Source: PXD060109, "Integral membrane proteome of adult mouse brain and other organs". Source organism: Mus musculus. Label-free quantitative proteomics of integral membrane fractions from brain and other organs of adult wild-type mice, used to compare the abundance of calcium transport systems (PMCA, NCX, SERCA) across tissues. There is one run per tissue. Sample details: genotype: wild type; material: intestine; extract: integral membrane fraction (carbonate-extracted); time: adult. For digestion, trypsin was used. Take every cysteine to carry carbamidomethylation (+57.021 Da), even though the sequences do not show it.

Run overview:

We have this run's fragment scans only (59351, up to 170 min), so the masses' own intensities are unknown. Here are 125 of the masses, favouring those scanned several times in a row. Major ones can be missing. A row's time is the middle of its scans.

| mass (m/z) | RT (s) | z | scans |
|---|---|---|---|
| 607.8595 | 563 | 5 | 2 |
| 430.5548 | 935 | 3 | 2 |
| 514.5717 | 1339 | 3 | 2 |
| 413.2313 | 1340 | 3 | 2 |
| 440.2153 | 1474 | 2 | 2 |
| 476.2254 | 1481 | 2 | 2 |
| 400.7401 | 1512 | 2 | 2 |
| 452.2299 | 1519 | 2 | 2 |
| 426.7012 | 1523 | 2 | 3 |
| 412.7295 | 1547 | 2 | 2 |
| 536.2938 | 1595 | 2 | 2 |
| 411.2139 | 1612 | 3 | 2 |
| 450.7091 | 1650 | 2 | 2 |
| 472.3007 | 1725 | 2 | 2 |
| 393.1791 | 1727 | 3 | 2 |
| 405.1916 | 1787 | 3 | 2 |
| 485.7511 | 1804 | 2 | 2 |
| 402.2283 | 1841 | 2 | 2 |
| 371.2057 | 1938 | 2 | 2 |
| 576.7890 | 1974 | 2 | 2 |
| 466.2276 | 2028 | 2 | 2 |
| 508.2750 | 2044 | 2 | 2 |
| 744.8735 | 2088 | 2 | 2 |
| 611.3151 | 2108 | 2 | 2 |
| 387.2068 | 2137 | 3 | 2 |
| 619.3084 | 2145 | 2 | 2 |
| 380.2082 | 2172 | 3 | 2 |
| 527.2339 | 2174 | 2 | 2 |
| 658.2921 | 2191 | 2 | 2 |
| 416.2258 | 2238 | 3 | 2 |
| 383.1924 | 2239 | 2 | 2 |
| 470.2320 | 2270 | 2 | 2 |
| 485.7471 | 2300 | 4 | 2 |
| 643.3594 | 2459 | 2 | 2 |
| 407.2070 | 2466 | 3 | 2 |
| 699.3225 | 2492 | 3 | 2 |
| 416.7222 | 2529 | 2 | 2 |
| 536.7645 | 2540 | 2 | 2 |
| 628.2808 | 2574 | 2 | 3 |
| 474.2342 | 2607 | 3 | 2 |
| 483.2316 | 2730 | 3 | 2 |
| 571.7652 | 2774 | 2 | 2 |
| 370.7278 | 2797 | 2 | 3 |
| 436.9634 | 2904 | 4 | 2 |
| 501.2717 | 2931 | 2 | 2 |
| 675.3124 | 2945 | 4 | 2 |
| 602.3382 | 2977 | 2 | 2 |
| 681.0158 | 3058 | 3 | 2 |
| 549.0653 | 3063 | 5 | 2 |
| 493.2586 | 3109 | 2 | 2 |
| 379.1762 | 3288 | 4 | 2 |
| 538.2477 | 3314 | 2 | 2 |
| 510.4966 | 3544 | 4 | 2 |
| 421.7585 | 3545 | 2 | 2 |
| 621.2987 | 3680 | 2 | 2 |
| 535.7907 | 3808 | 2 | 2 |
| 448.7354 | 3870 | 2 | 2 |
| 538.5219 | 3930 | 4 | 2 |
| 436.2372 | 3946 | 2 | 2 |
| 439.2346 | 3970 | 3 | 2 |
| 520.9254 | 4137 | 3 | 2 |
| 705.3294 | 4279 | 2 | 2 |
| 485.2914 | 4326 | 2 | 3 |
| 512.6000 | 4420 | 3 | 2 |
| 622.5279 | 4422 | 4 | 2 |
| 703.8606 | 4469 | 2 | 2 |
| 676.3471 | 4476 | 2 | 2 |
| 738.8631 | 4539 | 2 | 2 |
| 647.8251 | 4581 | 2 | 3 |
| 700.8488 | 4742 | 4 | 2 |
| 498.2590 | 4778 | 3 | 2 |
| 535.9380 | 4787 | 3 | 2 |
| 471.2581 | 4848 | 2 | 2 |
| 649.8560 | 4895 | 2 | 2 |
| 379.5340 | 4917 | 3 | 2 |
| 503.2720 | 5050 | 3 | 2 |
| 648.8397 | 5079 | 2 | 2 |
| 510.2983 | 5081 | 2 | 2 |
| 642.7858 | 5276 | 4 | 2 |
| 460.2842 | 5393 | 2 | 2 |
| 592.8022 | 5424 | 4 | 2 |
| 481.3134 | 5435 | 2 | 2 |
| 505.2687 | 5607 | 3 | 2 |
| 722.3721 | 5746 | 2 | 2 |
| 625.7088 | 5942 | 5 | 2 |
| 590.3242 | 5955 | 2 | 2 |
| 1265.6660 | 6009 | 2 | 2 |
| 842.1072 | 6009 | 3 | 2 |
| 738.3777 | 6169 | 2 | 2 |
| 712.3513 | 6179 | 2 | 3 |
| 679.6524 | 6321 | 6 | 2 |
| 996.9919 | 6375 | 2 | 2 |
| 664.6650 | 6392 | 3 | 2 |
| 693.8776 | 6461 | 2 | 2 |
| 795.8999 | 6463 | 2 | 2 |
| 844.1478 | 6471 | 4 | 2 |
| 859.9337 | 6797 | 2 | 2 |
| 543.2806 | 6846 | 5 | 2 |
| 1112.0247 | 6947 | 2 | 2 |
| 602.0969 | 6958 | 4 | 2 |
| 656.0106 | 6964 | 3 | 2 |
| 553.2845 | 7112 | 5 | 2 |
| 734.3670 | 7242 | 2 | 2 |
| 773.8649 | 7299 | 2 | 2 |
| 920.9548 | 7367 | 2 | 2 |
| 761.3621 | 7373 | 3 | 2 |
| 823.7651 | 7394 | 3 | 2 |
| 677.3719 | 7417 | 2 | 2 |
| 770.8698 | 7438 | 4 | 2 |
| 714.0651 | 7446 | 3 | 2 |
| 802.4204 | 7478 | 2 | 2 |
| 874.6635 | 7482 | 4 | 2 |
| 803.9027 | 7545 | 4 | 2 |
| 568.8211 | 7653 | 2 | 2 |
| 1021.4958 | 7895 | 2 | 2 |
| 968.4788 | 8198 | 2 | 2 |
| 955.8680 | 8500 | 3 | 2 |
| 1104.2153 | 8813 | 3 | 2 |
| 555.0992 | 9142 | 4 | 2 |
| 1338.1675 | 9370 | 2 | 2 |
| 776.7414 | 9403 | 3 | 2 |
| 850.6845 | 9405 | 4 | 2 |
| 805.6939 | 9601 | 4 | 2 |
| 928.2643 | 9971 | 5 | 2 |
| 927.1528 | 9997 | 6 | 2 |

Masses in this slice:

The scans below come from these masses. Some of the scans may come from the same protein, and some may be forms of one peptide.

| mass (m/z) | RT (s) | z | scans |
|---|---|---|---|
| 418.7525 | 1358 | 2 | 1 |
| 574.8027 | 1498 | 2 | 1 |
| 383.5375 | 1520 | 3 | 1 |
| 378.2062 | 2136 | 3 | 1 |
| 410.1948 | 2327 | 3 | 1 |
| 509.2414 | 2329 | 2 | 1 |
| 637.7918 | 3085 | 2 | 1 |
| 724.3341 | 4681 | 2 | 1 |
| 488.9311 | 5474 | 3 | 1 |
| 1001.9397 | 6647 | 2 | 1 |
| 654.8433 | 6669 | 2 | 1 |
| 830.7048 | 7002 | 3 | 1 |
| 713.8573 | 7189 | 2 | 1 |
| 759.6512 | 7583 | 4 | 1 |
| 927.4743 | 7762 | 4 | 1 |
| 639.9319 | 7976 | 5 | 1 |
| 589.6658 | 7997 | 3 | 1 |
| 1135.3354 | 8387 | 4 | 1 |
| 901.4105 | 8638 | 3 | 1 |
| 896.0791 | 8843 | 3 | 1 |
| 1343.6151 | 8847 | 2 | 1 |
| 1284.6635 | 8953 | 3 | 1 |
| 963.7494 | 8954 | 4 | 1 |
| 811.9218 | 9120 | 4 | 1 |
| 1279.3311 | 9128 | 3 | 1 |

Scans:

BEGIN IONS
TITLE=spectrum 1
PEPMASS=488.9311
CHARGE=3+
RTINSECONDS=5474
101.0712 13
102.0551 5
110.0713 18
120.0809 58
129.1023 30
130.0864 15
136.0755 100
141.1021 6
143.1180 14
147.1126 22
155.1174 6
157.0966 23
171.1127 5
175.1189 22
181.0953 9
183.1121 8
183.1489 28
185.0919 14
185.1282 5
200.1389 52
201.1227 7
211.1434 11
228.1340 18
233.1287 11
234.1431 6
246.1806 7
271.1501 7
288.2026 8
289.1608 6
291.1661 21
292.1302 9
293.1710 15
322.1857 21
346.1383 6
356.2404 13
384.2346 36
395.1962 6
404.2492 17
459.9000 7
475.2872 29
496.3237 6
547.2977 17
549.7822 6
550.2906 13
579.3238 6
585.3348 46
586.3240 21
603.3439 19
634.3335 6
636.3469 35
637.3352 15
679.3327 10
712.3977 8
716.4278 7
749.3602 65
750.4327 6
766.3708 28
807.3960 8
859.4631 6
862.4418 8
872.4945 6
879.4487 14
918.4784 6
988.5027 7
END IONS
Possible identities:
  RNLYSDLQALGSK, probability 99%
From: All-trans-retinol 13,14-reductase (Retsat, Q64FW2)
Marked peaks: 136.0755 imm. Y | 749.3602 b6 | 200.1389 NL-CO internal | 585.3348 y6-H2O | 384.2346 b3 | 129.1023 y1-H2O | 475.2872 y5 | 147.1126 y1 | 291.1661 y3 | 586.3240 y6-NH3 | 603.3439 y6 | 228.1340 NL internal | 404.2492 y4 | 547.2977 b4 | 130.0864 y1-NH3 | 293.1710 y6-H2O²⁺ | 143.1180 LG-CO internal | 101.0712 imm. Q | 356.2404 a3 | 862.4418 b7 | 716.4278 y7 | 271.1501 b2 | 918.4784 y9 | 234.1431 y2 | 634.3335 b5 | 171.1127 LG internal | 185.1282 AL internal
Another precursor seems to contribute: SPYQEFTDHLVK (3+), giving 185.0919 b2 | 246.1806 y2 | 496.3237 y4 | 712.3977 y6 | 859.4631 y7 | 988.5027 y8

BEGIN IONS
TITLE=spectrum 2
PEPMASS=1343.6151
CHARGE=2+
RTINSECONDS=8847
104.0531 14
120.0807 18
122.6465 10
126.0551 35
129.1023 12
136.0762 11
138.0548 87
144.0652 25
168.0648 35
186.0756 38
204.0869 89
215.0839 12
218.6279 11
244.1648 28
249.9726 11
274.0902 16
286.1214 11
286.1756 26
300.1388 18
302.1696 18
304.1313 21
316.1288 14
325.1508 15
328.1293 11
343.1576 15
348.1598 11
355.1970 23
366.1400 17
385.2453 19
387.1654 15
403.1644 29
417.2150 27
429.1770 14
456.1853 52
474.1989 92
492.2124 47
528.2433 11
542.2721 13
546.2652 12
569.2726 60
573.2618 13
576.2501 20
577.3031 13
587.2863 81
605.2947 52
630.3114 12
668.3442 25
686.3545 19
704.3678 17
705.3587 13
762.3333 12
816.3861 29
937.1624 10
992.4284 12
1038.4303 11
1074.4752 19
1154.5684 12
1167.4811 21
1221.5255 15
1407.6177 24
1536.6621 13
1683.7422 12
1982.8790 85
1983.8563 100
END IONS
Possible identities:
  STMTALVPMAFEWFEEWQEEPK, probability 99%
From: All-trans-retinol 13,14-reductase (Retsat, Q64FW2)
Marked peaks: 474.1989 b5-H2O | 1982.8790 y15 | 587.2863 b6-H2O | 605.2947 b6 | 492.2124 b5 | 403.1644 b4-H2O | 816.3861 y6 | 244.1648 y2 | 417.2150 MTAL internal | 286.1756 TAL internal | 1407.6177 y10 | 355.1970 y3-H2O | 304.1313 MTA internal | 576.2501 PMAFE internal | 686.3545 b7-H2O | 385.2453 TALV internal | 1074.4752 y8 | 300.1388 PMA internal | 120.0807 imm. F | 704.3678 b7 | 1221.5255 y9 | 104.0531 imm. M | 1536.6621 y11 | 577.3031 a6 | 630.3114 y5 | 129.1023 y1-H2O | 1683.7422 y12 | 286.1214 MTA-H2O internal

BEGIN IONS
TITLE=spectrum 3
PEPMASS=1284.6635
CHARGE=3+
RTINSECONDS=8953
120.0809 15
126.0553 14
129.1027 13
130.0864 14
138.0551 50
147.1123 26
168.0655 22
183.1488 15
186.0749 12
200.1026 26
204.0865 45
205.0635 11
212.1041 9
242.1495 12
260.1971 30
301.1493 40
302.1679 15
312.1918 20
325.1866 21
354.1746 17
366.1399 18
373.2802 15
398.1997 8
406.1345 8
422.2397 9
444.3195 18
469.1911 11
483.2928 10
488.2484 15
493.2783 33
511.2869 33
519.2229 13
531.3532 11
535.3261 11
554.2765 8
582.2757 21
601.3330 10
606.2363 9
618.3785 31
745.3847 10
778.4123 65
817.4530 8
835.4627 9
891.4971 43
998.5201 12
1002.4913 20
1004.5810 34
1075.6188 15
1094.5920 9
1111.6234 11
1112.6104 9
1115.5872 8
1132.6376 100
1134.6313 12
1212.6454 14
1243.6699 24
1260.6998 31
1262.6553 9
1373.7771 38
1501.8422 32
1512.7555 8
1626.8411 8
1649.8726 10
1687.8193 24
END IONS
Possible identities:
  AQTPIPNLYLTGQDIFTCGLM[+15.9949]GALQGALLCSSAILK, probability 99%
From: All-trans-retinol 13,14-reductase (Retsat, Q64FW2)
Marked peaks: 1132.6376 y11 | 778.4123 y7 | 891.4971 y8 | 301.1493 b3 | 1373.7771 y13 | 1004.5810 y9 | 493.2783 b5-H2O | 511.2869 b5 | 1501.8422 y15 | 1260.6998 y12 | 618.3785 y6 | 260.1971 y2 | 147.1123 y1 | 200.1026 b2 | 1243.6699 y12-NH3 | 325.1866 IPN internal | 312.1918 TPI internal | 444.3195 y4 | 488.2484 PNLY internal | 1075.6188 y10 | 373.2802 y3 | 120.0809 imm. F | 1212.6454 b11 | 130.0864 y1-NH3 | 129.1027 y1-H2O | 242.1495 LQ internal | 998.5201 b9 | 535.3261 PIPNL internal | 205.0635 M[+15.9949]G internal | 531.3532 y5 | 1111.6234 b10 | 601.3330 PNLYL internal | 483.2928 a5 | 212.1041 PN internal | 422.2397 PIPN internal | 1094.5920 b10-NH3 | 835.4627 b8 | 817.4530 b8-H2O | 398.1997 b4 | 1512.7555 b14

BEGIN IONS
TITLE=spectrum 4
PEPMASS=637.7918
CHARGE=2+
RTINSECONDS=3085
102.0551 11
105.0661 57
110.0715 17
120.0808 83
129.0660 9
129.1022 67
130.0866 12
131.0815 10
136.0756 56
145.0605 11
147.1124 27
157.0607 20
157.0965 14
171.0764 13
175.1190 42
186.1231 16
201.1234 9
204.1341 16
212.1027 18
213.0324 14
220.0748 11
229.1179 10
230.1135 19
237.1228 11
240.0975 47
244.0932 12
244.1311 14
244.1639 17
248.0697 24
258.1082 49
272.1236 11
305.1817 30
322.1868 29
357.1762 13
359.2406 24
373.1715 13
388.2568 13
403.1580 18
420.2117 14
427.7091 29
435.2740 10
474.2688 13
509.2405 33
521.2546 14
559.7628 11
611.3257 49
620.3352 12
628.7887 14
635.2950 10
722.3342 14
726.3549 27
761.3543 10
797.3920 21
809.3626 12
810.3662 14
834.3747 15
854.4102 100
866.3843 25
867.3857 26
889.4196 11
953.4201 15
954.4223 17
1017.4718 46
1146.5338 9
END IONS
Possible identities:
  [+27.9949]-GATYGADHDLAR, probability 85%
From: All-trans-retinol 13,14-reductase (Retsat, Q64FW2)
Marked peaks: 854.4102 y8 | 136.0756 imm. Y | 258.1082 b3 | 611.3257 y5 | 240.0975 b3-H2O | 1017.4718 y9 | 175.1190 y1 | 509.2405 y9²⁺ | 427.7091 y8²⁺ | 726.3549 y6 | 359.2406 y3 | 797.3920 y7 | 157.0607 b2 | 230.1135 a3 | 403.1580 b4-H2O | 110.0715 imm. H | 628.7887 precursor-H2O²⁺ | 474.2688 y4 | 244.0932 GAD internal | 559.7628 y10²⁺ | 229.1179 DL internal | 201.1234 DL-CO internal | 129.0660 a2

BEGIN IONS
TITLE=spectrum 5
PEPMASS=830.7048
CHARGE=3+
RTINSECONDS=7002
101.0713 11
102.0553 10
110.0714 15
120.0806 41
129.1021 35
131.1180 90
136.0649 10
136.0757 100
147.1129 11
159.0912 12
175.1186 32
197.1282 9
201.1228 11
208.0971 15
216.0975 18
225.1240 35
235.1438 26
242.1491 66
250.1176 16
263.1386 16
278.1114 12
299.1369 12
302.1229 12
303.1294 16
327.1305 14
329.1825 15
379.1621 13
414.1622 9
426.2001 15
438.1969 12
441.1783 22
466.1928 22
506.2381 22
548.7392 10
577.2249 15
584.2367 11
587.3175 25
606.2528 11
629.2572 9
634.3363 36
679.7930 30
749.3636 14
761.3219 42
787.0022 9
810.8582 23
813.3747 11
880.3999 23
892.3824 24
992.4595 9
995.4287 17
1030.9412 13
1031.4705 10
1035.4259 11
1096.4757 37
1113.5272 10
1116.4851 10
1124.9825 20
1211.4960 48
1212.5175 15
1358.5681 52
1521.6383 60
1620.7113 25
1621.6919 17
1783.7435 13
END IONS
Possible identities:
  LQSTNYYVYFDTDMDKAMER, probability 99%
From: All-trans-retinol 13,14-reductase (Retsat, Q64FW2)
Marked peaks: 136.0757 imm. Y | 242.1491 b2 | 1521.6383 y12 | 1358.5681 y11 | 1211.4960 y10 | 761.3219 y12²⁺ | 120.0806 imm. F | 1096.4757 y9 | 634.3363 y5 | 225.1240 b2-NH3 | 175.1186 y1 | 679.7930 y11²⁺ | 235.1438 YV-CO internal | 1620.7113 y13 | 892.3824 y14²⁺ | 880.3999 y7 | 810.8582 y13²⁺ | 441.1783 NYY internal | 506.2381 y4 | 466.1928 STNY internal | 1124.9825 y18²⁺ | 216.0975 QS internal | 995.4287 y8 | 250.1176 NY-CO internal | 303.1294 STN internal | 263.1386 YV internal | 329.1825 b3 | 426.2001 YYV internal | 749.3636 y6 | 379.1621 TNY internal | 1783.7435 y14 | 1030.9412 y16²⁺ | 278.1114 NY internal | 606.2528 y10²⁺ | 101.0713 imm. Q | 102.0553 imm. E | 548.7392 y9²⁺ | 1116.4851 y18-NH3²⁺

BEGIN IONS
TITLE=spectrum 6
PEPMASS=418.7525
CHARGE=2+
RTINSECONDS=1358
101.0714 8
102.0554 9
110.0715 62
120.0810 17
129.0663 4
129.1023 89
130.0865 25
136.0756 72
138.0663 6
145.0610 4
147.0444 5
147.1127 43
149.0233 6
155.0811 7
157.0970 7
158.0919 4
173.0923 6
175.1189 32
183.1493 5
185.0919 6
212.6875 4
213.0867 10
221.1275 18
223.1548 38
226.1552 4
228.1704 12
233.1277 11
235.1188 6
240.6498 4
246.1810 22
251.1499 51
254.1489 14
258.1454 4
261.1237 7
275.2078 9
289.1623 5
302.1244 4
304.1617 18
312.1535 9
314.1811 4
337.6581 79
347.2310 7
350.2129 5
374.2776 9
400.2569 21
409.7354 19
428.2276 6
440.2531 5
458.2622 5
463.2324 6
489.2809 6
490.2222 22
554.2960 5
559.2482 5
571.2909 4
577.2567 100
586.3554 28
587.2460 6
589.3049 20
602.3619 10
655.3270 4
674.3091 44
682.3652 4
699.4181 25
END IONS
Possible identities:
  HLPDVKK, probability 95%
From: All-trans-retinol 13,14-reductase (Retsat, Q64FW2)
Marked peaks: 129.1023 y1-H2O | 110.0715 imm. H | 251.1499 b2 | 147.1127 y1 | 223.1548 a2 | 586.3554 y5 | 130.0865 y1-NH3 | 275.2078 y2 | 312.1535 PDV internal | 374.2776 y3 | 463.2324 b4 | 440.2531 PDVK internal

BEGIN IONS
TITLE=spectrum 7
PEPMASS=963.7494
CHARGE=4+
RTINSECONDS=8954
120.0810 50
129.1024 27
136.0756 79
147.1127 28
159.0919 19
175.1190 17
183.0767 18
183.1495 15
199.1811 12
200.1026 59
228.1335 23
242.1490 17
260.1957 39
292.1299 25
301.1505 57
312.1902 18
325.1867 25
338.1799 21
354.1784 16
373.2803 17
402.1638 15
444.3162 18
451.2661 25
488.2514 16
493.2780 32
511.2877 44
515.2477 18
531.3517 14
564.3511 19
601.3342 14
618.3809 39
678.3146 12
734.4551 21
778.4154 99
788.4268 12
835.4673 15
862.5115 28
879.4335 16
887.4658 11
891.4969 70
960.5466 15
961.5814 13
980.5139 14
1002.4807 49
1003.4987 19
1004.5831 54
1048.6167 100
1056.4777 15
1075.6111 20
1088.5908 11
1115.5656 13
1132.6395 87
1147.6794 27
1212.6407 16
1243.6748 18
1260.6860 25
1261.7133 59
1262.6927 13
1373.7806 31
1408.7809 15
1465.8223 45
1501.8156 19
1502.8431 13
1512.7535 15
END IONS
The same neutral mass as scan 3, at another charge and at about the same time. Recurring here: that scan's y6, y7, y8, y9, y10, y11, y12 and y13.
Possible identities:
  AQTPIPNLYLTGQDIFTCGLM[+15.9949]GALQGALLCSSAILK, probability 99%
From: All-trans-retinol 13,14-reductase (Retsat, Q64FW2)
Marked peaks: 778.4154 y7 | 1132.6395 y11 | 136.0756 imm. Y | 891.4969 y8 | 200.1026 b2 | 301.1505 b3 | 1004.5831 y9 | 120.0810 imm. F | 511.2877 b5 | 618.3809 y6 | 260.1957 y2 | 493.2780 b5-H2O | 1373.7806 y13 | 147.1127 y1 | 129.1024 y1-H2O | 1260.6860 y12 | 325.1867 IPN internal | 228.1335 NL internal | 1075.6111 y10 | 312.1902 TPI internal | 444.3162 y4 | 183.0767 b2-NH3 | 1243.6748 y12-NH3 | 242.1490 LQ internal | 373.2803 y3 | 488.2514 PNLY internal | 835.4673 b8 | 402.1638 TGQD internal | 1512.7535 b14 | 980.5139 b9-H2O | 601.3342 PNLYL internal | 531.3517 y5
Another precursor seems to contribute: GLYQGFNVSVQGIIIYR (2+), giving 175.1190 y1 | 338.1799 y2 | 451.2661 y3 | 564.3511 y4 | 734.4551 y6 | 862.5115 y7 | 879.4335 b8 | 961.5814 y8 | 1048.6167 y9 | 1147.6794 y10 | 1465.8223 y13

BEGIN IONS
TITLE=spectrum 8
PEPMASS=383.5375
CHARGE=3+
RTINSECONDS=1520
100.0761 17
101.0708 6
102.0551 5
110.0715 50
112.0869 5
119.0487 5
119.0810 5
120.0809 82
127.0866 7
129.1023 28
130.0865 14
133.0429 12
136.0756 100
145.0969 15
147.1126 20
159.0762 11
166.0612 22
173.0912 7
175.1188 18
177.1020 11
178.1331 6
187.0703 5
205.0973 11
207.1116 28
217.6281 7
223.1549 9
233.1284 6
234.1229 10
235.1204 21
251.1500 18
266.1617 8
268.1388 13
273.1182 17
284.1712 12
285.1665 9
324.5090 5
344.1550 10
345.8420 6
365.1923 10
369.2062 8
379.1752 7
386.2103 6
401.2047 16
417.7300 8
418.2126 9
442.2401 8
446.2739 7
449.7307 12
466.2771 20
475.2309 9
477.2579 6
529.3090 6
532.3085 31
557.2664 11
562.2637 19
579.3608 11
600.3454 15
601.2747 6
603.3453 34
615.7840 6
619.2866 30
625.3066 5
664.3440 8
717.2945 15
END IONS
Possible identities:
  LHPHAM[+15.9949]ASIR, probability 90%
From: All-trans-retinol 13,14-reductase (Retsat, Q64FW2)
Marked peaks: 110.0715 imm. H | 251.1500 b2 | 175.1188 y1 | 401.2047 y7²⁺ | 600.3454 y6-CH4SO | 449.7307 y8²⁺ | 223.1549 a2 | 664.3440 y6 | 369.2062 y7-CH4SO²⁺ | 417.7300 y8-CH4SO²⁺ | 446.2739 y4 | 529.3090 y5-CH4SO | 345.8420 y9³⁺ | 112.0869 imm. R-NH3

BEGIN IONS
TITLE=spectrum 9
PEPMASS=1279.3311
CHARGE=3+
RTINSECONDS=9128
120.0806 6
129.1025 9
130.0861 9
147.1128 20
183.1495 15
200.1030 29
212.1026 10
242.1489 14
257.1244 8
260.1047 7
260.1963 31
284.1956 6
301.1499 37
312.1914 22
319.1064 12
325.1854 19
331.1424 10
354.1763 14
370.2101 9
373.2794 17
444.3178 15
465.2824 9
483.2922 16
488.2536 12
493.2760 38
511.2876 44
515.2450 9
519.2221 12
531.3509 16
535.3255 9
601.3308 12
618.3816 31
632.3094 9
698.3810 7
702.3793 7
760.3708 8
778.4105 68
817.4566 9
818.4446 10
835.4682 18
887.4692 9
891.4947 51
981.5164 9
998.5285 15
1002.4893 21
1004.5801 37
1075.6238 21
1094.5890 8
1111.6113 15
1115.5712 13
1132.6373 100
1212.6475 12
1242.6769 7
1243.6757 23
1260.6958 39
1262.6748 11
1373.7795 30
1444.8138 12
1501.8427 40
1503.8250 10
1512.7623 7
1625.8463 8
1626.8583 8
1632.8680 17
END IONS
Compared with scan 7, this peptide measures about 16.00 Da lighter. Shared peaks include that scan's y6, y7, y8, y9, y10, y11, y12 and y13.
Possible identities:
  AQTPIPNLYLTGQDIFTCGLMGALQGALLCSSAILK, probability 99%
From: All-trans-retinol 13,14-reductase (Retsat, Q64FW2)
Marked peaks: 1132.6373 y11 | 778.4105 y7 | 891.4947 y8 | 511.2876 b5 | 1501.8427 y15 | 1260.6958 y12 | 493.2760 b5-H2O | 301.1499 b3 | 1004.5801 y9 | 618.3816 y6 | 260.1963 y2 | 1373.7795 y13 | 200.1030 b2 | 1243.6757 y12-NH3 | 312.1914 TPI internal | 1075.6238 y10 | 147.1128 y1 | 325.1854 IPN internal | 835.4682 b8 | 373.2794 y3 | 1632.8680 y16 | 483.2922 a5 | 531.3509 y5 | 1111.6113 b10 | 444.3178 y4 | 998.5285 b9 | 242.1489 LQ internal | 1212.6475 b11 | 1444.8138 y14 | 319.1064 TCG internal | 601.3308 PNLYL internal | 212.1026 PN internal | 818.4446 b8-NH3 | 331.1424 CGL internal | 817.4566 b8-H2O | 129.1025 y1-H2O | 130.0861 y1-NH3 | 535.3255 PIPNL internal | 370.2101 GALQ internal | 1626.8583 b15+i | 257.1244 QGA internal | 1094.5890 b10-NH3 | 1625.8463 b15 | 1242.6769 y12-H2O | 260.1047 MGA internal | 698.3810 PIPNLY internal | 1512.7623 b14 | 702.3793 PNLYLT internal | 120.0806 imm. F

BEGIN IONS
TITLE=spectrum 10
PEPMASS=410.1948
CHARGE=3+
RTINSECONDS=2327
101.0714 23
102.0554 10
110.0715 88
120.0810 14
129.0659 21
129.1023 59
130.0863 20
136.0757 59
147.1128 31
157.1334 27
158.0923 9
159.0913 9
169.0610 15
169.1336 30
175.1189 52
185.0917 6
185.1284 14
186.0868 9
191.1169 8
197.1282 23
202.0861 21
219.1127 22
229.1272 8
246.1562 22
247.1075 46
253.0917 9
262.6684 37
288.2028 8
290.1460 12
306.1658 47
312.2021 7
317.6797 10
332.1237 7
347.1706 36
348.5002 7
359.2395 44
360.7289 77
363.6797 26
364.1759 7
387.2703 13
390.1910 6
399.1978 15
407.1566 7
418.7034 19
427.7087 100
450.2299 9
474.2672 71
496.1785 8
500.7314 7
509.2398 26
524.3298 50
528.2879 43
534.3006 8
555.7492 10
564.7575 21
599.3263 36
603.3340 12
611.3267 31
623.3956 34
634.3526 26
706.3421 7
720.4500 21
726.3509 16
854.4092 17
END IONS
Compared with scan 4, this peptide measures about 46.01 Da lighter. The peaks in common include scan 4's y1, y3, y4, y5, y6, y8, y8²⁺ and y9²⁺.
Possible identities:
  GAT[-18.0106]YGADHDLAR, probability 90%
From: All-trans-retinol 13,14-reductase (Retsat, Q64FW2)
Marked peaks: 427.7087 y8²⁺ | 110.0715 imm. H | 474.2672 y4 | 136.0757 imm. Y | 175.1189 y1 | 306.1658 y5²⁺ | 247.1075 T[-18.0106]Y internal | 359.2395 y3 | 611.3267 y5 | 157.1334 LA-CO internal | 509.2398 y9²⁺ | 363.6797 y6²⁺ | 101.0714 a2 | 246.1562 y2 | 219.1127 T[-18.0106]Y-CO internal | 129.0659 b2 | 418.7034 y8-H2O²⁺ | 854.4092 y8 | 726.3509 y6 | 399.1978 y7²⁺ | 185.1284 LA internal | 158.0923 y1-NH3 | 253.0917 DH internal | 229.1272 y2-NH3 | 407.1566 YGAD internal | 500.7314 y9-NH3²⁺ | 390.1910 y7-H2O²⁺

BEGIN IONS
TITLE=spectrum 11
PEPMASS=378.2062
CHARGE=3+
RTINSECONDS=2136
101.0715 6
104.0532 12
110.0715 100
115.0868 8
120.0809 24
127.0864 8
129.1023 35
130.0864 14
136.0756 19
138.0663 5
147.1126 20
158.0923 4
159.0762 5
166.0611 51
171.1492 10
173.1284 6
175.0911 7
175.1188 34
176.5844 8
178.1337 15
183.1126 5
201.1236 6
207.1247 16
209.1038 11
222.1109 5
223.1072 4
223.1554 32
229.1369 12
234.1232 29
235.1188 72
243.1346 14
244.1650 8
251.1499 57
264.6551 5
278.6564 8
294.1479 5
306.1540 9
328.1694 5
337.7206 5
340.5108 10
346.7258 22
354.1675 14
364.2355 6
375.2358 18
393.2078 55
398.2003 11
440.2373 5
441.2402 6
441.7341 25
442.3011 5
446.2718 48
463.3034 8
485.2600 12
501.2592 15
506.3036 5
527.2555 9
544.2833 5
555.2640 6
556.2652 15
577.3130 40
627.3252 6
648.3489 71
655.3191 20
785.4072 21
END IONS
Compared with scan 8, the neutral mass is about 15.99 Da lighter. Shared peaks include scan 8's b2, y1 and y4. Shifted by that mass, divided by the ion's charge: scan 8's y6 to 648.3489, y7²⁺ to 393.2078, y8²⁺ to 441.7341, y9³⁺ to 340.5108.
Possible identities:
  LHPHAMASIR, probability 99%
From: All-trans-retinol 13,14-reductase (Retsat, Q64FW2)
Marked peaks: 110.0715 imm. H | 235.1188 HP internal | 648.3489 y6 | 251.1499 b2 | 393.2078 y7²⁺ | 446.2718 y4 | 577.3130 y5 | 175.1188 y1 | 223.1554 a2 | 441.7341 y8²⁺ | 785.4072 y7 | 375.2358 y3 | 207.1247 HP-CO internal | 501.2592 y9-H2O²⁺ | 243.1346 b4²⁺ | 104.0532 imm. M | 485.2600 b4 | 209.1038 HA internal | 340.5108 y9³⁺ | 306.1540 PHA internal | 278.6564 b5²⁺ | 201.1236 SI internal | 173.1284 SI-CO internal | 183.1126 SI-H2O internal | 159.0762 AS internal | 158.0923 y1-NH3

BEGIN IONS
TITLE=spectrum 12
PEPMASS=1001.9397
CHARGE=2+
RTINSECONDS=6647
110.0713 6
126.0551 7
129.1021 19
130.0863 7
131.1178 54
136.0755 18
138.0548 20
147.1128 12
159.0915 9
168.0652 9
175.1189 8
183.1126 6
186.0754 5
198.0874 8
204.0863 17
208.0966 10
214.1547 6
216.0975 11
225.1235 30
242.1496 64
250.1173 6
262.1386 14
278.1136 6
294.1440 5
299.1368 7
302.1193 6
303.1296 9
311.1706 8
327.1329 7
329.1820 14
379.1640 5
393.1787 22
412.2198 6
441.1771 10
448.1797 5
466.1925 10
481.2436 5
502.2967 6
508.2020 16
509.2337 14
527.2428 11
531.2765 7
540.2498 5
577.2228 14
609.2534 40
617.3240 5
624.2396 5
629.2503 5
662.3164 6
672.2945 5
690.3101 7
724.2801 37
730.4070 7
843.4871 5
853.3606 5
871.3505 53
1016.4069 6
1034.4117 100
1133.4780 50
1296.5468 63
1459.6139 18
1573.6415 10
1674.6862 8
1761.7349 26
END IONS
Against scan 5, this peptide measures about 487.23 Da lighter. The peaks in common include scan 5's b2 and b3. Shifted by that mass: scan 5's y5 to 147.1128 (y1 here), y6 to 262.1386 (y2 here), y7 to 393.1787 (y3 here), y8 to 508.2020 (y4 here), y9 to 609.2534 (y5 here).
Possible identities:
  LQSTNYYVYFDTDMDK, probability 99%
From: All-trans-retinol 13,14-reductase (Retsat, Q64FW2)
Marked peaks: 1034.4117 y8 | 242.1496 b2 | 1296.5468 y10 | 871.3505 y7 | 1133.4780 y9 | 609.2534 y5 | 724.2801 y6 | 225.1235 b2-NH3 | 1761.7349 y14 | 393.1787 y3 | 129.1021 y1-H2O | 136.0755 imm. Y | 1459.6139 y11 | 508.2020 y4 | 329.1820 b3 | 262.1386 y2 | 147.1128 y1 | 216.0975 QS internal | 527.2428 b5-NH3 | 441.1771 NYY internal | 466.1925 STNY internal | 1573.6415 y12 | 303.1296 STN internal | 311.1706 b3-H2O | 1674.6862 y13 | 198.0874 QS-H2O internal | 130.0863 y1-NH3 | 327.1329 YY internal | 690.3101 b6-NH3 | 299.1368 YY-CO internal | 412.2198 b4-H2O | 250.1173 NY-CO internal | 214.1547 a2 | 1016.4069 y8-H2O | 278.1136 NY internal | 853.3606 b7-NH3

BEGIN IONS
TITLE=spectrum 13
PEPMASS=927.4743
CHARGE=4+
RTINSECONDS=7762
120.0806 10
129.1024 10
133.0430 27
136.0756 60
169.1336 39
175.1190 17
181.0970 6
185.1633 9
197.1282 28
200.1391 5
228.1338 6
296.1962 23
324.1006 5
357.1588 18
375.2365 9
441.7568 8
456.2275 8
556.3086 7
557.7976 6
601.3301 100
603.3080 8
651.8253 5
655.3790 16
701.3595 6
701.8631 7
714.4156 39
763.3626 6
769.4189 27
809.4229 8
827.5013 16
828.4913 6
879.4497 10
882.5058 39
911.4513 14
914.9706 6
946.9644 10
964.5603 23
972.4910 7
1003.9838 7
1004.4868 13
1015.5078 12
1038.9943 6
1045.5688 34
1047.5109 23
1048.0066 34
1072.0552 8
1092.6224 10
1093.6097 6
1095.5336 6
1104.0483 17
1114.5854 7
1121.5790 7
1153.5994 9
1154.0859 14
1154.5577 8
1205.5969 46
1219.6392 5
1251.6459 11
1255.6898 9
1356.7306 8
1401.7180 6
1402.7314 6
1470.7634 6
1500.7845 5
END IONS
Possible identities:
  KGQELVNIYCPVVISNAGM[+15.9949]FNTYQHLLPETVR, probability 99%
From: All-trans-retinol 13,14-reductase (Retsat, Q64FW2)
Marked peaks: 601.3301 y5 | 136.0756 imm. Y | 1205.5969 b10 | 169.1336 PV-CO internal | 882.5058 b8 | 714.4156 y6 | 1045.5688 b9 | 1048.0066 y18²⁺+i | 197.1282 PV internal | 769.4189 b7 | 133.0430 imm. C(cam) | 296.1962 PVV internal | 964.5603 y8 | 1047.5109 y18²⁺ | 357.1588 CPV internal | 175.1190 y1 | 1104.0483 y19²⁺ | 655.3790 b6 | 827.5013 y7 | 911.4513 y15²⁺ | 1004.4868 y17²⁺+i | 1015.5078 y18-CH4SO²⁺ | 1251.6459 y22²⁺ | 1092.6224 y9 | 946.9644 y16²⁺ | 120.0806 imm. F | 879.4497 y15-CH4SO²⁺ | 1153.5994 y20²⁺ | 1255.6898 y10 | 375.2365 y3 | 1072.0552 y19-CH4SO²⁺ | 441.7568 b8²⁺ | 456.2275 CPVV internal | 603.3080 b10²⁺ | 809.4229 y13²⁺ | 1356.7306 y11 | 556.3086 b5 | 1121.5790 y20-CH4SO²⁺ | 701.8631 b12²⁺+i | 1003.9838 y17²⁺ | 1095.5336 y19-NH3²⁺ | 228.1338 NI internal | 701.3595 b12²⁺ | 1470.7634 y12 | 1402.7314 b12+i | 1401.7180 b12 | 914.9706 y16-CH4SO²⁺ | 1038.9943 y18-NH3²⁺ | 200.1391 NI-CO internal | 1219.6392 y22-CH4SO²⁺ | 651.8253 b11²⁺ | 324.1006 YC internal | 1500.7845 b13

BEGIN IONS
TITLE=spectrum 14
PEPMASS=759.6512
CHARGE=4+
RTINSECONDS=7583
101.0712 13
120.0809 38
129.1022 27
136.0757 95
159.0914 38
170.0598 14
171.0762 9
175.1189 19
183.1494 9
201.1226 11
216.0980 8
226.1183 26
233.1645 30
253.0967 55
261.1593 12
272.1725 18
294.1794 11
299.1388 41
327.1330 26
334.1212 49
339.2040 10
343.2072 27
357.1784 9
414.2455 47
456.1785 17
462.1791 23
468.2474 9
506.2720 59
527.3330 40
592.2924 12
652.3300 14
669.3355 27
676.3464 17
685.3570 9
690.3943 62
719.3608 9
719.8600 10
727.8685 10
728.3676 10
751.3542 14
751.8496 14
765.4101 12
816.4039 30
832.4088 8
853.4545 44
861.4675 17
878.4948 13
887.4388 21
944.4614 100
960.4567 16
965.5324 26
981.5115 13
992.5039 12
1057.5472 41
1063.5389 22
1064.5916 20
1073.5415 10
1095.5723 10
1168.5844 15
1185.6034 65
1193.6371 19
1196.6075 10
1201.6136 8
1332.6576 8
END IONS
Possible identities:
  LFPQLEGKVESVTGGSPLTNQYYLAAPR, probability 90%
From: All-trans-retinol 13,14-reductase (Retsat, Q64FW2)
Marked peaks: 136.0757 imm. Y | 690.3943 y6 | 414.2455 y4 | 853.4545 y7 | 527.3330 y5 | 120.0809 imm. F | 233.1645 a2 | 343.2072 y3 | 175.1189 y1 | 272.1725 y2 | 981.5115 y8 | 101.0712 imm. Q | 261.1593 b2 | 1196.6075 y10 | 1095.5723 y9 | 339.2040 PQL internal | 468.2474 PQLE internal | 216.0980 TGG internal
Another precursor seems to contribute: WM[+15.9949]QLGAFYPFSR (2+), giving 334.1212 b2 | 462.1791 b3 | 506.2720 y4 | 669.3355 y5 | 816.4039 y6 | 887.4388 y7 | 944.4614 y8 | 1057.5472 y9 | 1185.6034 y10

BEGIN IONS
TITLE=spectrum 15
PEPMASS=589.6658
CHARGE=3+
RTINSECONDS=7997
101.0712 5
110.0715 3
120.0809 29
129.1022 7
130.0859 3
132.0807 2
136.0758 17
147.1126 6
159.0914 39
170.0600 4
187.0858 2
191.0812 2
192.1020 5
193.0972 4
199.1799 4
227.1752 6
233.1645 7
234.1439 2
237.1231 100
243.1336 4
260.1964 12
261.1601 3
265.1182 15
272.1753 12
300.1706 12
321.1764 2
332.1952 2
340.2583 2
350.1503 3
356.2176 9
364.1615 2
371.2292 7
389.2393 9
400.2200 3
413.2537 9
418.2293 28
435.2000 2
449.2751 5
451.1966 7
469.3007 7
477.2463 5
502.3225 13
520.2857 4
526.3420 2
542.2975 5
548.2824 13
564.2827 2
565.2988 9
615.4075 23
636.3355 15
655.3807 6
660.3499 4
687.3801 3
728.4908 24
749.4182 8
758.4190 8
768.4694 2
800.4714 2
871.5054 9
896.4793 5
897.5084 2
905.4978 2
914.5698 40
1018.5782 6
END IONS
Possible identities:
  APEHIPLLFIAFPSSK, probability 99%
From: All-trans-retinol 13,14-reductase (Retsat, Q64FW2)
Marked peaks: 120.0809 imm. F | 418.2293 y4 | 636.3355 y6 | 548.2824 b5 | 565.2988 y5 | 871.5054 b8 | 749.4182 y7 | 758.4190 b7 | 129.1022 y1-H2O | 1018.5782 b9 | 147.1126 y1 | 477.2463 PEHI internal | 896.4793 y8 | 520.2857 a5 | 400.2200 y4-H2O | 687.3801 PEHIPL internal | 130.0859 y1-NH3 | 110.0715 imm. H | 234.1439 y2 | 321.1764 y3 | 435.2000 b4 | 364.1615 PEH internal | 332.1952 FIA internal
Another precursor seems to contribute: TYWIIIELK (2+), giving 260.1964 y2 | 265.1182 b2 | 389.2393 y3 | 451.1966 b3 | 502.3225 y4 | 564.2827 b4 | 615.4075 y5 | 728.4908 y6 | 914.5698 y7

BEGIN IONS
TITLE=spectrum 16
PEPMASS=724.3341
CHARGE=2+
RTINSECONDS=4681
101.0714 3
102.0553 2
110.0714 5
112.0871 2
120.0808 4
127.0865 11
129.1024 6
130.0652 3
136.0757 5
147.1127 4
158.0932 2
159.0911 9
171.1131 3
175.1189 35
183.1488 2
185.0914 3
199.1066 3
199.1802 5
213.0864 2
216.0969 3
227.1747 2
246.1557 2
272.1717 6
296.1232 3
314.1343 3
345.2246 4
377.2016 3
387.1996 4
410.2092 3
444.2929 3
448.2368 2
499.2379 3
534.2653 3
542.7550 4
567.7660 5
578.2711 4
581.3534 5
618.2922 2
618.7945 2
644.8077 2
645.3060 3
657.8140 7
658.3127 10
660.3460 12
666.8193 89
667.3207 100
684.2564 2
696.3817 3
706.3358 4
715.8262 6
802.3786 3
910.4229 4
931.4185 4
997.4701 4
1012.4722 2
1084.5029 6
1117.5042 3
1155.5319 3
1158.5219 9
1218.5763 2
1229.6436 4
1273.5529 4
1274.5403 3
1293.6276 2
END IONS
Possible identities:
  DPTWEERFPDR, probability 99%
From: All-trans-retinol 13,14-reductase (Retsat, Q64FW2)
Marked peaks: 667.3207 y10²⁺+i | 666.8193 y10²⁺ | 175.1189 y1 | 658.3127 y10-NH3²⁺ | 1158.5219 b9 | 159.0911 imm. W | 657.8140 y10-H2O²⁺ | 715.8262 precursor-NH3²⁺ | 567.7660 y8²⁺ | 120.0808 imm. F | 387.1996 y3 | 931.4185 y7-NH3 | 1273.5529 b10 | 534.2653 y4 | 314.1343 b3 | 1117.5042 y8-NH3 | 802.3786 y6-NH3 | 185.0914 a2 | 199.1066 PT internal | 296.1232 b3-H2O | 171.1131 PT-CO internal | 410.2092 y6²⁺ | 618.7945 y9²⁺+i | 158.0932 y1-NH3 | 618.2922 y9²⁺ | 102.0553 imm. E | 213.0864 b2 | 112.0871 imm. R-NH3

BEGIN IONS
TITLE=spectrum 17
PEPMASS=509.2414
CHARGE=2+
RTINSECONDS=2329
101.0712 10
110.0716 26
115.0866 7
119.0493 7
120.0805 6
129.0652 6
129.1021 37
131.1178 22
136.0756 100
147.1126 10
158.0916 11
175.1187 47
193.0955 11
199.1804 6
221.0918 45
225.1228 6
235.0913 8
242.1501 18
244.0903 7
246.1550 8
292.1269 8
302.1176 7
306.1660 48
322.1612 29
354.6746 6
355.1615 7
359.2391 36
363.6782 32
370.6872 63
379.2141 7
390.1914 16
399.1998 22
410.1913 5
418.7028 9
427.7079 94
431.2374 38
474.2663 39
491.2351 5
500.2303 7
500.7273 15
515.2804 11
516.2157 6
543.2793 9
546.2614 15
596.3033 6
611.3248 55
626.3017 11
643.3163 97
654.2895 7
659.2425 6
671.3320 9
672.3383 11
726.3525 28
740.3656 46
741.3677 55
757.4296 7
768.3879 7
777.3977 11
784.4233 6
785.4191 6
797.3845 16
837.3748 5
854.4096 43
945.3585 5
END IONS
Compared with scan 10, the neutral mass is about 211.09 Da lighter. Recurring here: that scan's y4, y5, y5²⁺, y6, y6²⁺, y7²⁺, y8 and y8²⁺.
Possible identities:
  YGADHDLAR, probability 99%
From: All-trans-retinol 13,14-reductase (Retsat, Q64FW2)
Marked peaks: 136.0756 imm. Y | 427.7079 y8²⁺ | 611.3248 y5 | 306.1660 y5²⁺ | 175.1187 y1 | 221.0918 b2 | 854.4096 y8 | 474.2663 y4 | 359.2391 y3 | 363.6782 y6²⁺ | 726.3525 y6 | 110.0716 imm. H | 399.1998 y7²⁺ | 390.1914 y7-H2O²⁺ | 797.3845 y7 | 500.7273 precursor-NH3²⁺ | 158.0916 y1-NH3 | 193.0955 a2 | 101.0712 GA-CO internal | 418.7028 y8-H2O²⁺ | 292.1269 b3 | 246.1550 y2 | 244.0903 GAD internal | 500.2303 precursor-H2O²⁺ | 659.2425 b6 | 354.6746 y6-H2O²⁺ | 129.0652 GA internal | 837.3748 y8-NH3

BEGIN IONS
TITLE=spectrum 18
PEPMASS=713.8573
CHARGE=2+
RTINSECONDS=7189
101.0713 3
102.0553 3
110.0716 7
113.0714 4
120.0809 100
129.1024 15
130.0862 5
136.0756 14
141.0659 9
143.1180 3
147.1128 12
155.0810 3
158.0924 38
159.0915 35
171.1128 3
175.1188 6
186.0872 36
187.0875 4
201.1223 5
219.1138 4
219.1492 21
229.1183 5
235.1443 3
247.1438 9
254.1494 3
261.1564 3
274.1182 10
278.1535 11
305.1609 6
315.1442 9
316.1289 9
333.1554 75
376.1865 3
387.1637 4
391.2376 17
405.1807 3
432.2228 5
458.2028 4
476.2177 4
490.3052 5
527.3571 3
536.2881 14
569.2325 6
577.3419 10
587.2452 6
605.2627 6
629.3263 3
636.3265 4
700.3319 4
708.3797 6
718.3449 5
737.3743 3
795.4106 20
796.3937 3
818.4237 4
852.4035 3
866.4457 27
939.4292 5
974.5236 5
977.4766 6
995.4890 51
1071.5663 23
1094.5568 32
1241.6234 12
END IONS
Possible identities:
  NAFVEASMSVIMK, probability 99%
From: All-trans-retinol 13,14-reductase (Retsat, Q64FW2)
Marked peaks: 120.0809 imm. F | 333.1554 b3 | 995.4890 y9 | 158.0924 a2 | 186.0872 b2 | 1094.5568 y10 | 866.4457 y8 | 219.1492 FV-CO internal | 795.4106 y7 | 391.2376 y3 | 129.1024 y1-H2O | 147.1128 y1 | 1241.6234 y11 | 278.1535 y2 | 577.3419 y5 | 316.1289 b3-NH3 | 247.1438 FV internal | 315.1442 b3-H2O | 708.3797 y6 | 977.4766 y9-H2O | 305.1609 a3 | 432.2228 b4 | 130.0862 y1-NH3 | 229.1183 VE internal | 490.3052 y4 | 201.1223 VE-CO internal | 219.1138 AF internal | 102.0553 imm. E | 376.1865 FVE internal | 405.1807 SMSV internal

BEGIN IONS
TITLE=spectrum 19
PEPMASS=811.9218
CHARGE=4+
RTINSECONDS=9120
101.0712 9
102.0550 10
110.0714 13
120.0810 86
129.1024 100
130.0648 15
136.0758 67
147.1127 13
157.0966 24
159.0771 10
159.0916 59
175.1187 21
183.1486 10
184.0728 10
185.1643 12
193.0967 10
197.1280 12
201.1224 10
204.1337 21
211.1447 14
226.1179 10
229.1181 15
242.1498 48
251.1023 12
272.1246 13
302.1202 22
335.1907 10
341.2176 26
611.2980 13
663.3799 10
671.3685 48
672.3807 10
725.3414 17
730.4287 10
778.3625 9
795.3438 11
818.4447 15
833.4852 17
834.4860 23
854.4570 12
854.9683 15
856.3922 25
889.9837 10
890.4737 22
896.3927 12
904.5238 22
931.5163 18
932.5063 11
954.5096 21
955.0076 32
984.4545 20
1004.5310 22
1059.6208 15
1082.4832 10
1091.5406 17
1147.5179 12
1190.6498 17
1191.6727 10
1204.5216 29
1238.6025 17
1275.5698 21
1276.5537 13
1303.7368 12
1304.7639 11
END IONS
Possible identities:
  GVDYETLKNAFVEASMSVIMKLFPQLEGK, probability 99%
From: All-trans-retinol 13,14-reductase (Retsat, Q64FW2)
Marked peaks: 129.1024 a2 | 120.0810 imm. F | 136.0758 imm. Y | 242.1498 QL internal | 671.3685 y6 | 955.0076 y17²⁺+i | 157.0966 b2 | 204.1337 y2 | 954.5096 y17²⁺ | 931.5163 y8 | 725.3414 b13-NH3²⁺ | 1238.6025 b11 | 1190.6498 y10 | 1091.5406 b10 | 818.4447 y7 | 229.1181 VE internal | 1059.6208 y9 | 272.1246 b3 | 611.2980 b11-NH3²⁺ | 147.1127 y1 | 1303.7368 y11 | 854.4570 y15²⁺ | 226.1179 PQ internal | 159.0771 AS internal | 201.1224 VE-CO internal | 889.9837 y16²⁺ | 102.0550 imm. E | 101.0712 imm. Q | 778.3625 b7

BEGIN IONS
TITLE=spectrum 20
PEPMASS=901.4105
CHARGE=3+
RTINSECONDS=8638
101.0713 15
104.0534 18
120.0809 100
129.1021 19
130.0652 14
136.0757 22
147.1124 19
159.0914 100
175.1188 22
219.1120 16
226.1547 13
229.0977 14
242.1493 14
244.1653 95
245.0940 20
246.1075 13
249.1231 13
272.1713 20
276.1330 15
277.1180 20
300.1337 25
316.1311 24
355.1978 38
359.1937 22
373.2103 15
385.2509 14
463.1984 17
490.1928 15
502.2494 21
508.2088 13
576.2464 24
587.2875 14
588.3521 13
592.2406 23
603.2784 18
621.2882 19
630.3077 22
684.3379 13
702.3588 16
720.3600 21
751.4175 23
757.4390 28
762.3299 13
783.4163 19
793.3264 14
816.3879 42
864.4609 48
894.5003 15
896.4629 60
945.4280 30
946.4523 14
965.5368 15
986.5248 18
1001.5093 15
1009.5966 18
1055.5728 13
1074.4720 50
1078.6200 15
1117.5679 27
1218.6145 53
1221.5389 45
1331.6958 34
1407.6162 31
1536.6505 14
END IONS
Compared with scan 2, this peptide measures about 15.99 Da heavier. Recurring here: scan 2's y2, y5, y6, y8, y9, y10 and y11. Moved by the same mass: scan 2's b5 to 508.2088, b6 to 621.2882, b7 to 720.3600.
Possible identities:
  STM[+15.9949]TALVPMAFEWFEEWQEEPK, probability 99%
From: All-trans-retinol 13,14-reductase (Retsat, Q64FW2)
Marked peaks: 120.0809 imm. F | 159.0914 imm. W | 244.1653 y2 | 1074.4720 y8 | 1221.5389 y9 | 816.3879 y6 | 355.1978 y3-H2O | 1407.6162 y10 | 945.4280 y7 | 316.1311 EW internal | 576.2464 PMAFE internal | 592.2406 EWFE internal | 630.3077 y5 | 502.2494 y4 | 720.3600 b7 | 277.1180 FE internal | 147.1124 y1 | 129.1021 y1-H2O | 621.2882 b6 | 603.2784 b6-H2O | 104.0534 imm. M | 463.1984 FEW internal | 219.1120 AF internal | 490.1928 b5-H2O | 101.0713 imm. Q | 373.2103 y3 | 229.0977 PM internal | 1536.6505 y11 | 508.2088 b5 | 762.3299 PMAFEW internal | 249.1231 FE-CO internal | 226.1547 y2-H2O
Another precursor seems to contribute: SSALLLTMEDLLQAAAR (2+), giving 175.1188 y1 | 246.1075 b3 | 359.1937 b4 | 986.5248 y9 | 1117.5679 y10 | 1218.6145 y11 | 1331.6958 y12

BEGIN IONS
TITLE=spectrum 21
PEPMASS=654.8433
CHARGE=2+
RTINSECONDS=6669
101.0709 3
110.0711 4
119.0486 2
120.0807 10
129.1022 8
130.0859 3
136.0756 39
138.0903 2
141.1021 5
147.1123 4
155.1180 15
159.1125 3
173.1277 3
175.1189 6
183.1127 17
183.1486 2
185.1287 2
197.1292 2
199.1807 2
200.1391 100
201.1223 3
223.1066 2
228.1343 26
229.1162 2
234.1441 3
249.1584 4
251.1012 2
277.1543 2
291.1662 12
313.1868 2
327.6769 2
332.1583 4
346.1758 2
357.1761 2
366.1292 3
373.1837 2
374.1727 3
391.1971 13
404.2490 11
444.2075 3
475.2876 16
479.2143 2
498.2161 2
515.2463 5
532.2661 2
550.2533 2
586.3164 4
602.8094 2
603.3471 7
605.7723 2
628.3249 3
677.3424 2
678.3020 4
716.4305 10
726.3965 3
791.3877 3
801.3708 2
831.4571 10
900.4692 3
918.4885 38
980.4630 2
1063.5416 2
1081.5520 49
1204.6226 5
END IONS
Compared with scan 1, the neutral mass is about 156.10 Da lighter. Recurring here: scan 1's y1, y2, y3, y4, y5, y6, y7 and y9. Moved by the same mass: that scan's b3 to 228.1343 (b2 here), b4 to 391.1971 (b3 here).
Possible identities:
  NLYSDLQALGSK, probability 99%
From: All-trans-retinol 13,14-reductase (Retsat, Q64FW2)
Marked peaks: 200.1391 a2 | 1081.5520 y10 | 136.0756 imm. Y | 918.4885 y9 | 228.1343 b2 | 475.2876 y5 | 391.1971 b3 | 291.1662 y3 | 404.2490 y4 | 716.4305 y7 | 831.4571 y8 | 129.1022 y1-H2O | 603.3471 y6 | 249.1584 LY-CO internal | 147.1123 y1 | 586.3164 y6-NH3 | 366.1292 YSD internal | 234.1441 y2 | 130.0859 y1-NH3 | 374.1727 b3-NH3 | 444.2075 SDLQ internal | 201.1223 DL-CO internal | 101.0709 imm. Q | 1063.5416 y10-H2O | 313.1868 LQA internal | 229.1162 DL internal | 251.1012 YS internal | 357.1761 DLQ internal | 185.1287 AL internal | 479.2143 LYSD internal | 373.1837 b3-H2O | 223.1066 YS-CO internal | 277.1543 LY internal

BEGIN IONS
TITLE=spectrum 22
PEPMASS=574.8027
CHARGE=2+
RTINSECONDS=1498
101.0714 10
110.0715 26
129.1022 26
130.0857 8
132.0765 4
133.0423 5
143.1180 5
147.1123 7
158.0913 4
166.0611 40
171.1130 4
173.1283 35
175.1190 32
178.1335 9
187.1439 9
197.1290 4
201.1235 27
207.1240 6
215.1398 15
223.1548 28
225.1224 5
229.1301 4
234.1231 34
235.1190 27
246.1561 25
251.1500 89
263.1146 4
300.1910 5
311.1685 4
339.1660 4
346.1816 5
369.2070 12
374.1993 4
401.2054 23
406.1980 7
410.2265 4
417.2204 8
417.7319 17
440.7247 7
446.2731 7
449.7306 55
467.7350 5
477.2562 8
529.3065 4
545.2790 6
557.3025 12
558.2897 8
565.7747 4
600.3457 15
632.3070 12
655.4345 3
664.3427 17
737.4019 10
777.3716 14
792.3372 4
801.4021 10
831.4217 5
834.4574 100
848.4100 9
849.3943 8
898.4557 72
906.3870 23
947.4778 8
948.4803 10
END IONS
The same neutral mass as scan 8, in a different charge state and at about the same time. Shared peaks include that scan's b2, y1, y4, y6, y7²⁺ and y8²⁺.
Possible identities:
  LHPHAM[+15.9949]ASIR, probability 99%
From: All-trans-retinol 13,14-reductase (Retsat, Q64FW2)
Marked peaks: 834.4574 y8-CH4SO | 251.1500 b2 | 898.4557 y8 | 449.7306 y8²⁺ | 175.1190 y1 | 223.1548 a2 | 110.0715 imm. H | 401.2054 y7²⁺ | 417.7319 y8-CH4SO²⁺ | 664.3427 y6 | 600.3457 y6-CH4SO | 369.2070 y7-CH4SO²⁺ | 801.4021 y7 | 737.4019 y7-CH4SO | 446.2731 y4 | 440.7247 y8-H2O²⁺ | 529.3065 y5-CH4SO | 158.0913 y1-NH3

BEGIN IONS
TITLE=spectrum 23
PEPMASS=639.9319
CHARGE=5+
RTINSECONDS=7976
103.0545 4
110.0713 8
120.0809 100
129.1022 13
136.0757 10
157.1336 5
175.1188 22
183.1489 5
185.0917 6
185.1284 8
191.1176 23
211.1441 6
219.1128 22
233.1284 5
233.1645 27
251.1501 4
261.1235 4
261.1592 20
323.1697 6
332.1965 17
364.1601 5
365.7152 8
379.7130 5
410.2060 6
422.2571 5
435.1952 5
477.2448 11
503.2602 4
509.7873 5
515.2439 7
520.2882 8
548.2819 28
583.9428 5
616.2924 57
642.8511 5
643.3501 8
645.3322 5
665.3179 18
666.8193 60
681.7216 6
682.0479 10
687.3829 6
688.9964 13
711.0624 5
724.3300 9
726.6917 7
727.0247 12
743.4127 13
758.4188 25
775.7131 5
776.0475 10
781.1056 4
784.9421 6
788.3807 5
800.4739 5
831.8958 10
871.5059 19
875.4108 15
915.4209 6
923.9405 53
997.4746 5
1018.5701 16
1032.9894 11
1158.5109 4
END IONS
Relative to scan 15, the neutral mass is about 1428.65 Da heavier. Shared peaks include scan 15's b4, b5, b7, b8 and b9.
Possible identities:
  APEHIPLLFIAFPSSKDPTWEERFPDR, probability 99%
From: All-trans-retinol 13,14-reductase (Retsat, Q64FW2)
Marked peaks: 120.0809 imm. F | 666.8193 y10²⁺ | 616.2924 y15³⁺ | 923.9405 y15²⁺ | 548.2819 b5 | 233.1645 LF-CO internal | 758.4188 b7 | 191.1176 AF-CO internal | 219.1128 AF internal | 175.1188 y1 | 261.1592 LF internal | 871.5059 b8 | 665.3179 y16³⁺ | 332.1965 FIA internal | 1018.5701 b9 | 875.4108 y14²⁺ | 688.9964 y17³⁺ | 727.0247 y18³⁺+i | 1032.9894 y17²⁺ | 477.2448 PEHI internal | 831.8958 y13²⁺ | 776.0475 y19³⁺+i | 724.3300 y11²⁺ | 520.2882 a5 | 110.0713 imm. H | 185.1284 IA internal | 515.2439 PSSKD internal | 726.6917 y18³⁺ | 410.2060 y6²⁺ | 687.3829 PEHIPL internal | 323.1697 b6²⁺ | 185.0917 PS internal | 915.4209 y15-NH3²⁺ | 211.1441 IP internal | 997.4746 y16²⁺ | 583.9428 y14³⁺ | 364.1601 PEH internal | 435.1952 b4 | 788.3807 y12²⁺ | 509.7873 b9²⁺ | 775.7131 y19³⁺ | 183.1489 IP-CO internal | 645.3322 b6 | 379.7130 b7²⁺ | 157.1336 IA-CO internal | 251.1501 HI internal

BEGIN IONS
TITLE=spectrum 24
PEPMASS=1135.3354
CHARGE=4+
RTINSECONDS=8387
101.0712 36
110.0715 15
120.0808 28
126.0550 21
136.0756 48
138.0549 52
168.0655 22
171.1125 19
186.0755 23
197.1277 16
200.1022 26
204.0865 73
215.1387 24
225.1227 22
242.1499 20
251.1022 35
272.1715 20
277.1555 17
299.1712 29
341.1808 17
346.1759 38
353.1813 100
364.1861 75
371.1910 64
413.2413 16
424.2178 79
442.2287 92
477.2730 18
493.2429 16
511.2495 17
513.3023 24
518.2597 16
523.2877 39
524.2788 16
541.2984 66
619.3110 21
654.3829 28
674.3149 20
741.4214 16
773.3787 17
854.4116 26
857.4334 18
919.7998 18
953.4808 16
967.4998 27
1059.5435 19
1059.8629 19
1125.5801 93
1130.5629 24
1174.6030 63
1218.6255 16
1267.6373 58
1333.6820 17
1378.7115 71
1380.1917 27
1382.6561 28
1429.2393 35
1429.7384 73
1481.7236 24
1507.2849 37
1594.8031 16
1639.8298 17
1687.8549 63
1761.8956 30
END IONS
Possible identities:
  ELQAVLSYIFPTYGVTPSHTAFSLHALLVDHYIQGAYYPR, probability 90%
From: All-trans-retinol 13,14-reductase (Retsat, Q64FW2)
Marked peaks: 353.1813 b3-H2O | 1125.5801 y30³⁺ | 442.2287 b4 | 424.2178 b4-H2O | 364.1861 LSY internal | 1429.7384 y25²⁺+i | 1378.7115 y24²⁺ | 541.2984 b5 | 371.1910 b3 | 1174.6030 y31³⁺ | 1687.8549 y30²⁺ | 1267.6373 y10 | 136.0756 imm. Y | 523.2877 b5-H2O | 346.1759 FPT internal | 1507.2849 y27²⁺ | 101.0712 imm. Q | 1429.2393 y25²⁺ | 251.1022 SY internal | 1761.8956 y15-NH3 | 299.1712 QAV internal | 1382.6561 y11 | 120.0808 imm. F | 654.3829 b6 | 967.4998 y8 | 854.4116 y7 | 200.1022 QA internal | 1481.7236 y12 | 215.1387 a2 | 513.3023 a5 | 1130.5629 y9 | 225.1227 b2-H2O | 619.3110 PTYGVT internal | 242.1499 LQ internal | 272.1715 y2 | 1059.5435 y28³⁺ | 171.1125 AV internal | 477.2730 LSYI internal | 277.1555 YI internal | 524.2788 b5-NH3 | 741.4214 b7 | 518.2597 PTYGV internal | 1594.8031 y13 | 110.0715 imm. H

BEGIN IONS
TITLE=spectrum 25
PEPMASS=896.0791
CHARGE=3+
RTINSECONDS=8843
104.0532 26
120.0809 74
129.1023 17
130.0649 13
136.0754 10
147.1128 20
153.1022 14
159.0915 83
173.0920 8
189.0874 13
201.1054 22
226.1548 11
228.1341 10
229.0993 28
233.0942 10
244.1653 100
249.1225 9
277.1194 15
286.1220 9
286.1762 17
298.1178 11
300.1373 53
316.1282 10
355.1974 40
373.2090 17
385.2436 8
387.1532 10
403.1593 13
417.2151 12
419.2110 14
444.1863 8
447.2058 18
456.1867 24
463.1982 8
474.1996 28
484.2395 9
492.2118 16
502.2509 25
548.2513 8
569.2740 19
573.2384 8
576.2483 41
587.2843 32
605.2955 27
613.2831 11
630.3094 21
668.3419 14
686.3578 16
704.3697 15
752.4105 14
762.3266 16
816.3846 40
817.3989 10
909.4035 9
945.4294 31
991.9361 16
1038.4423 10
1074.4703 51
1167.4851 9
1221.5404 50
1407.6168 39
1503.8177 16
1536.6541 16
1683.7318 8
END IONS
Same neutral mass as scan 2, in a different charge state and at about the same time. Shared peaks include that scan's y2, y5, y6, y8, y9, y10, y11 and y12.
Possible identities:
  STMTALVPMAFEWFEEWQEEPK, probability 99%
From: All-trans-retinol 13,14-reductase (Retsat, Q64FW2)
Marked peaks: 244.1653 y2 | 159.0915 imm. W | 120.0809 imm. F | 300.1373 PMA internal | 1074.4703 y8 | 1221.5404 y9 | 576.2483 PMAFE internal | 355.1974 y3-H2O | 816.3846 y6 | 1407.6168 y10 | 587.2843 b6-H2O | 945.4294 y7 | 229.0993 PM internal | 474.1996 b5-H2O | 605.2955 b6 | 104.0532 imm. M | 502.2509 y4 | 201.1054 PM-CO internal | 630.3094 y5 | 147.1128 y1 | 447.2058 PMAF internal | 373.2090 y3 | 129.1023 y1-H2O | 286.1762 TAL internal | 762.3266 PMAFEW internal | 686.3578 b7-H2O | 991.9361 y15²⁺ | 1536.6541 y11 | 492.2118 b5 | 277.1194 FE internal | 704.3697 b7 | 189.0874 b2 | 417.2151 MTAL internal | 226.1548 y2-H2O | 298.1178 EW-H2O internal | 613.2831 y5-NH3 | 316.1282 EW internal | 387.1532 QEE internal | 233.0942 TM internal | 484.2395 y4-H2O | 249.1225 FE-CO internal | 385.2436 TALV internal | 444.1863 EWQ internal | 173.0920 TA internal | 1683.7318 y12 | 463.1982 FEW internal

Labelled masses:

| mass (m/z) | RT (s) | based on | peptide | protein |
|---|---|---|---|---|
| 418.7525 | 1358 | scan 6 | HLPDVKK | Retsat |
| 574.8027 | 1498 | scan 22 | LHPHAM[+15.9949]ASIR | Retsat |
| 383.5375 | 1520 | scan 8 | LHPHAM[+15.9949]ASIR | Retsat |
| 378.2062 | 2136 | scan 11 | LHPHAMASIR | Retsat |
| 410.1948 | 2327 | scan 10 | GAT[-18.0106]YGADHDLAR | Retsat |
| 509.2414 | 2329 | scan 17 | YGADHDLAR | Retsat |
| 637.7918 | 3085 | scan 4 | [+27.9949]-GATYGADHDLAR | Retsat |
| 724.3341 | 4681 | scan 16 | DPTWEERFPDR | Retsat |
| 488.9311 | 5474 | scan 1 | RNLYSDLQALGSK | Retsat |
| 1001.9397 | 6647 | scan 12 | LQSTNYYVYFDTDMDK | Retsat |
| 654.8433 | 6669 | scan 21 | NLYSDLQALGSK | Retsat |
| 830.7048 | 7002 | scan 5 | LQSTNYYVYFDTDMDKAMER | Retsat |
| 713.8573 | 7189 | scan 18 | NAFVEASMSVIMK | Retsat |
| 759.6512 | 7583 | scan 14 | LFPQLEGKVESVTGGSPLTNQYYLAAPR | Retsat |
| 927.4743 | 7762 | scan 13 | KGQELVNIYCPVVISNAGM[+15.9949]FNTYQHLLPETVR | Retsat |
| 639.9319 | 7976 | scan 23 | APEHIPLLFIAFPSSKDPTWEERFPDR | Retsat |
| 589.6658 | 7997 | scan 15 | APEHIPLLFIAFPSSK | Retsat |
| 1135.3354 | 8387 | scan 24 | ELQAVLSYIFPTYGVTPSHTAFSLHALLVDHYIQGAYYPR | Retsat |
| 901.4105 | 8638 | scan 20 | STM[+15.9949]TALVPMAFEWFEEWQEEPK | Retsat |
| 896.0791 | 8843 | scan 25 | STMTALVPMAFEWFEEWQEEPK | Retsat |
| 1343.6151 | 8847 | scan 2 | STMTALVPMAFEWFEEWQEEPK | Retsat |
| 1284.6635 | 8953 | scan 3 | AQTPIPNLYLTGQDIFTCGLM[+15.9949]GALQGALLCSSAILK | Retsat |
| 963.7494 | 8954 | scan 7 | AQTPIPNLYLTGQDIFTCGLM[+15.9949]GALQGALLCSSAILK | Retsat |
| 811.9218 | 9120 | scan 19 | GVDYETLKNAFVEASMSVIMKLFPQLEGK | Retsat |
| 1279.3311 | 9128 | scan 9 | AQTPIPNLYLTGQDIFTCGLMGALQGALLCSSAILK | Retsat |

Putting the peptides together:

- Scans 1, 2, 3, 4, 5, 6, 7, 8, 9, 10, 11, 12, 13, 14, 15, 16, 17, 18, 19, 20, 21, 22, 23, 24 and 25: 18 peptides of All-trans-retinol 13,14-reductase (Retsat, Q64FW2). These scans cover residues 253-292, 337-375, 402-421, 430-478 and 482-601 of its 609 residues.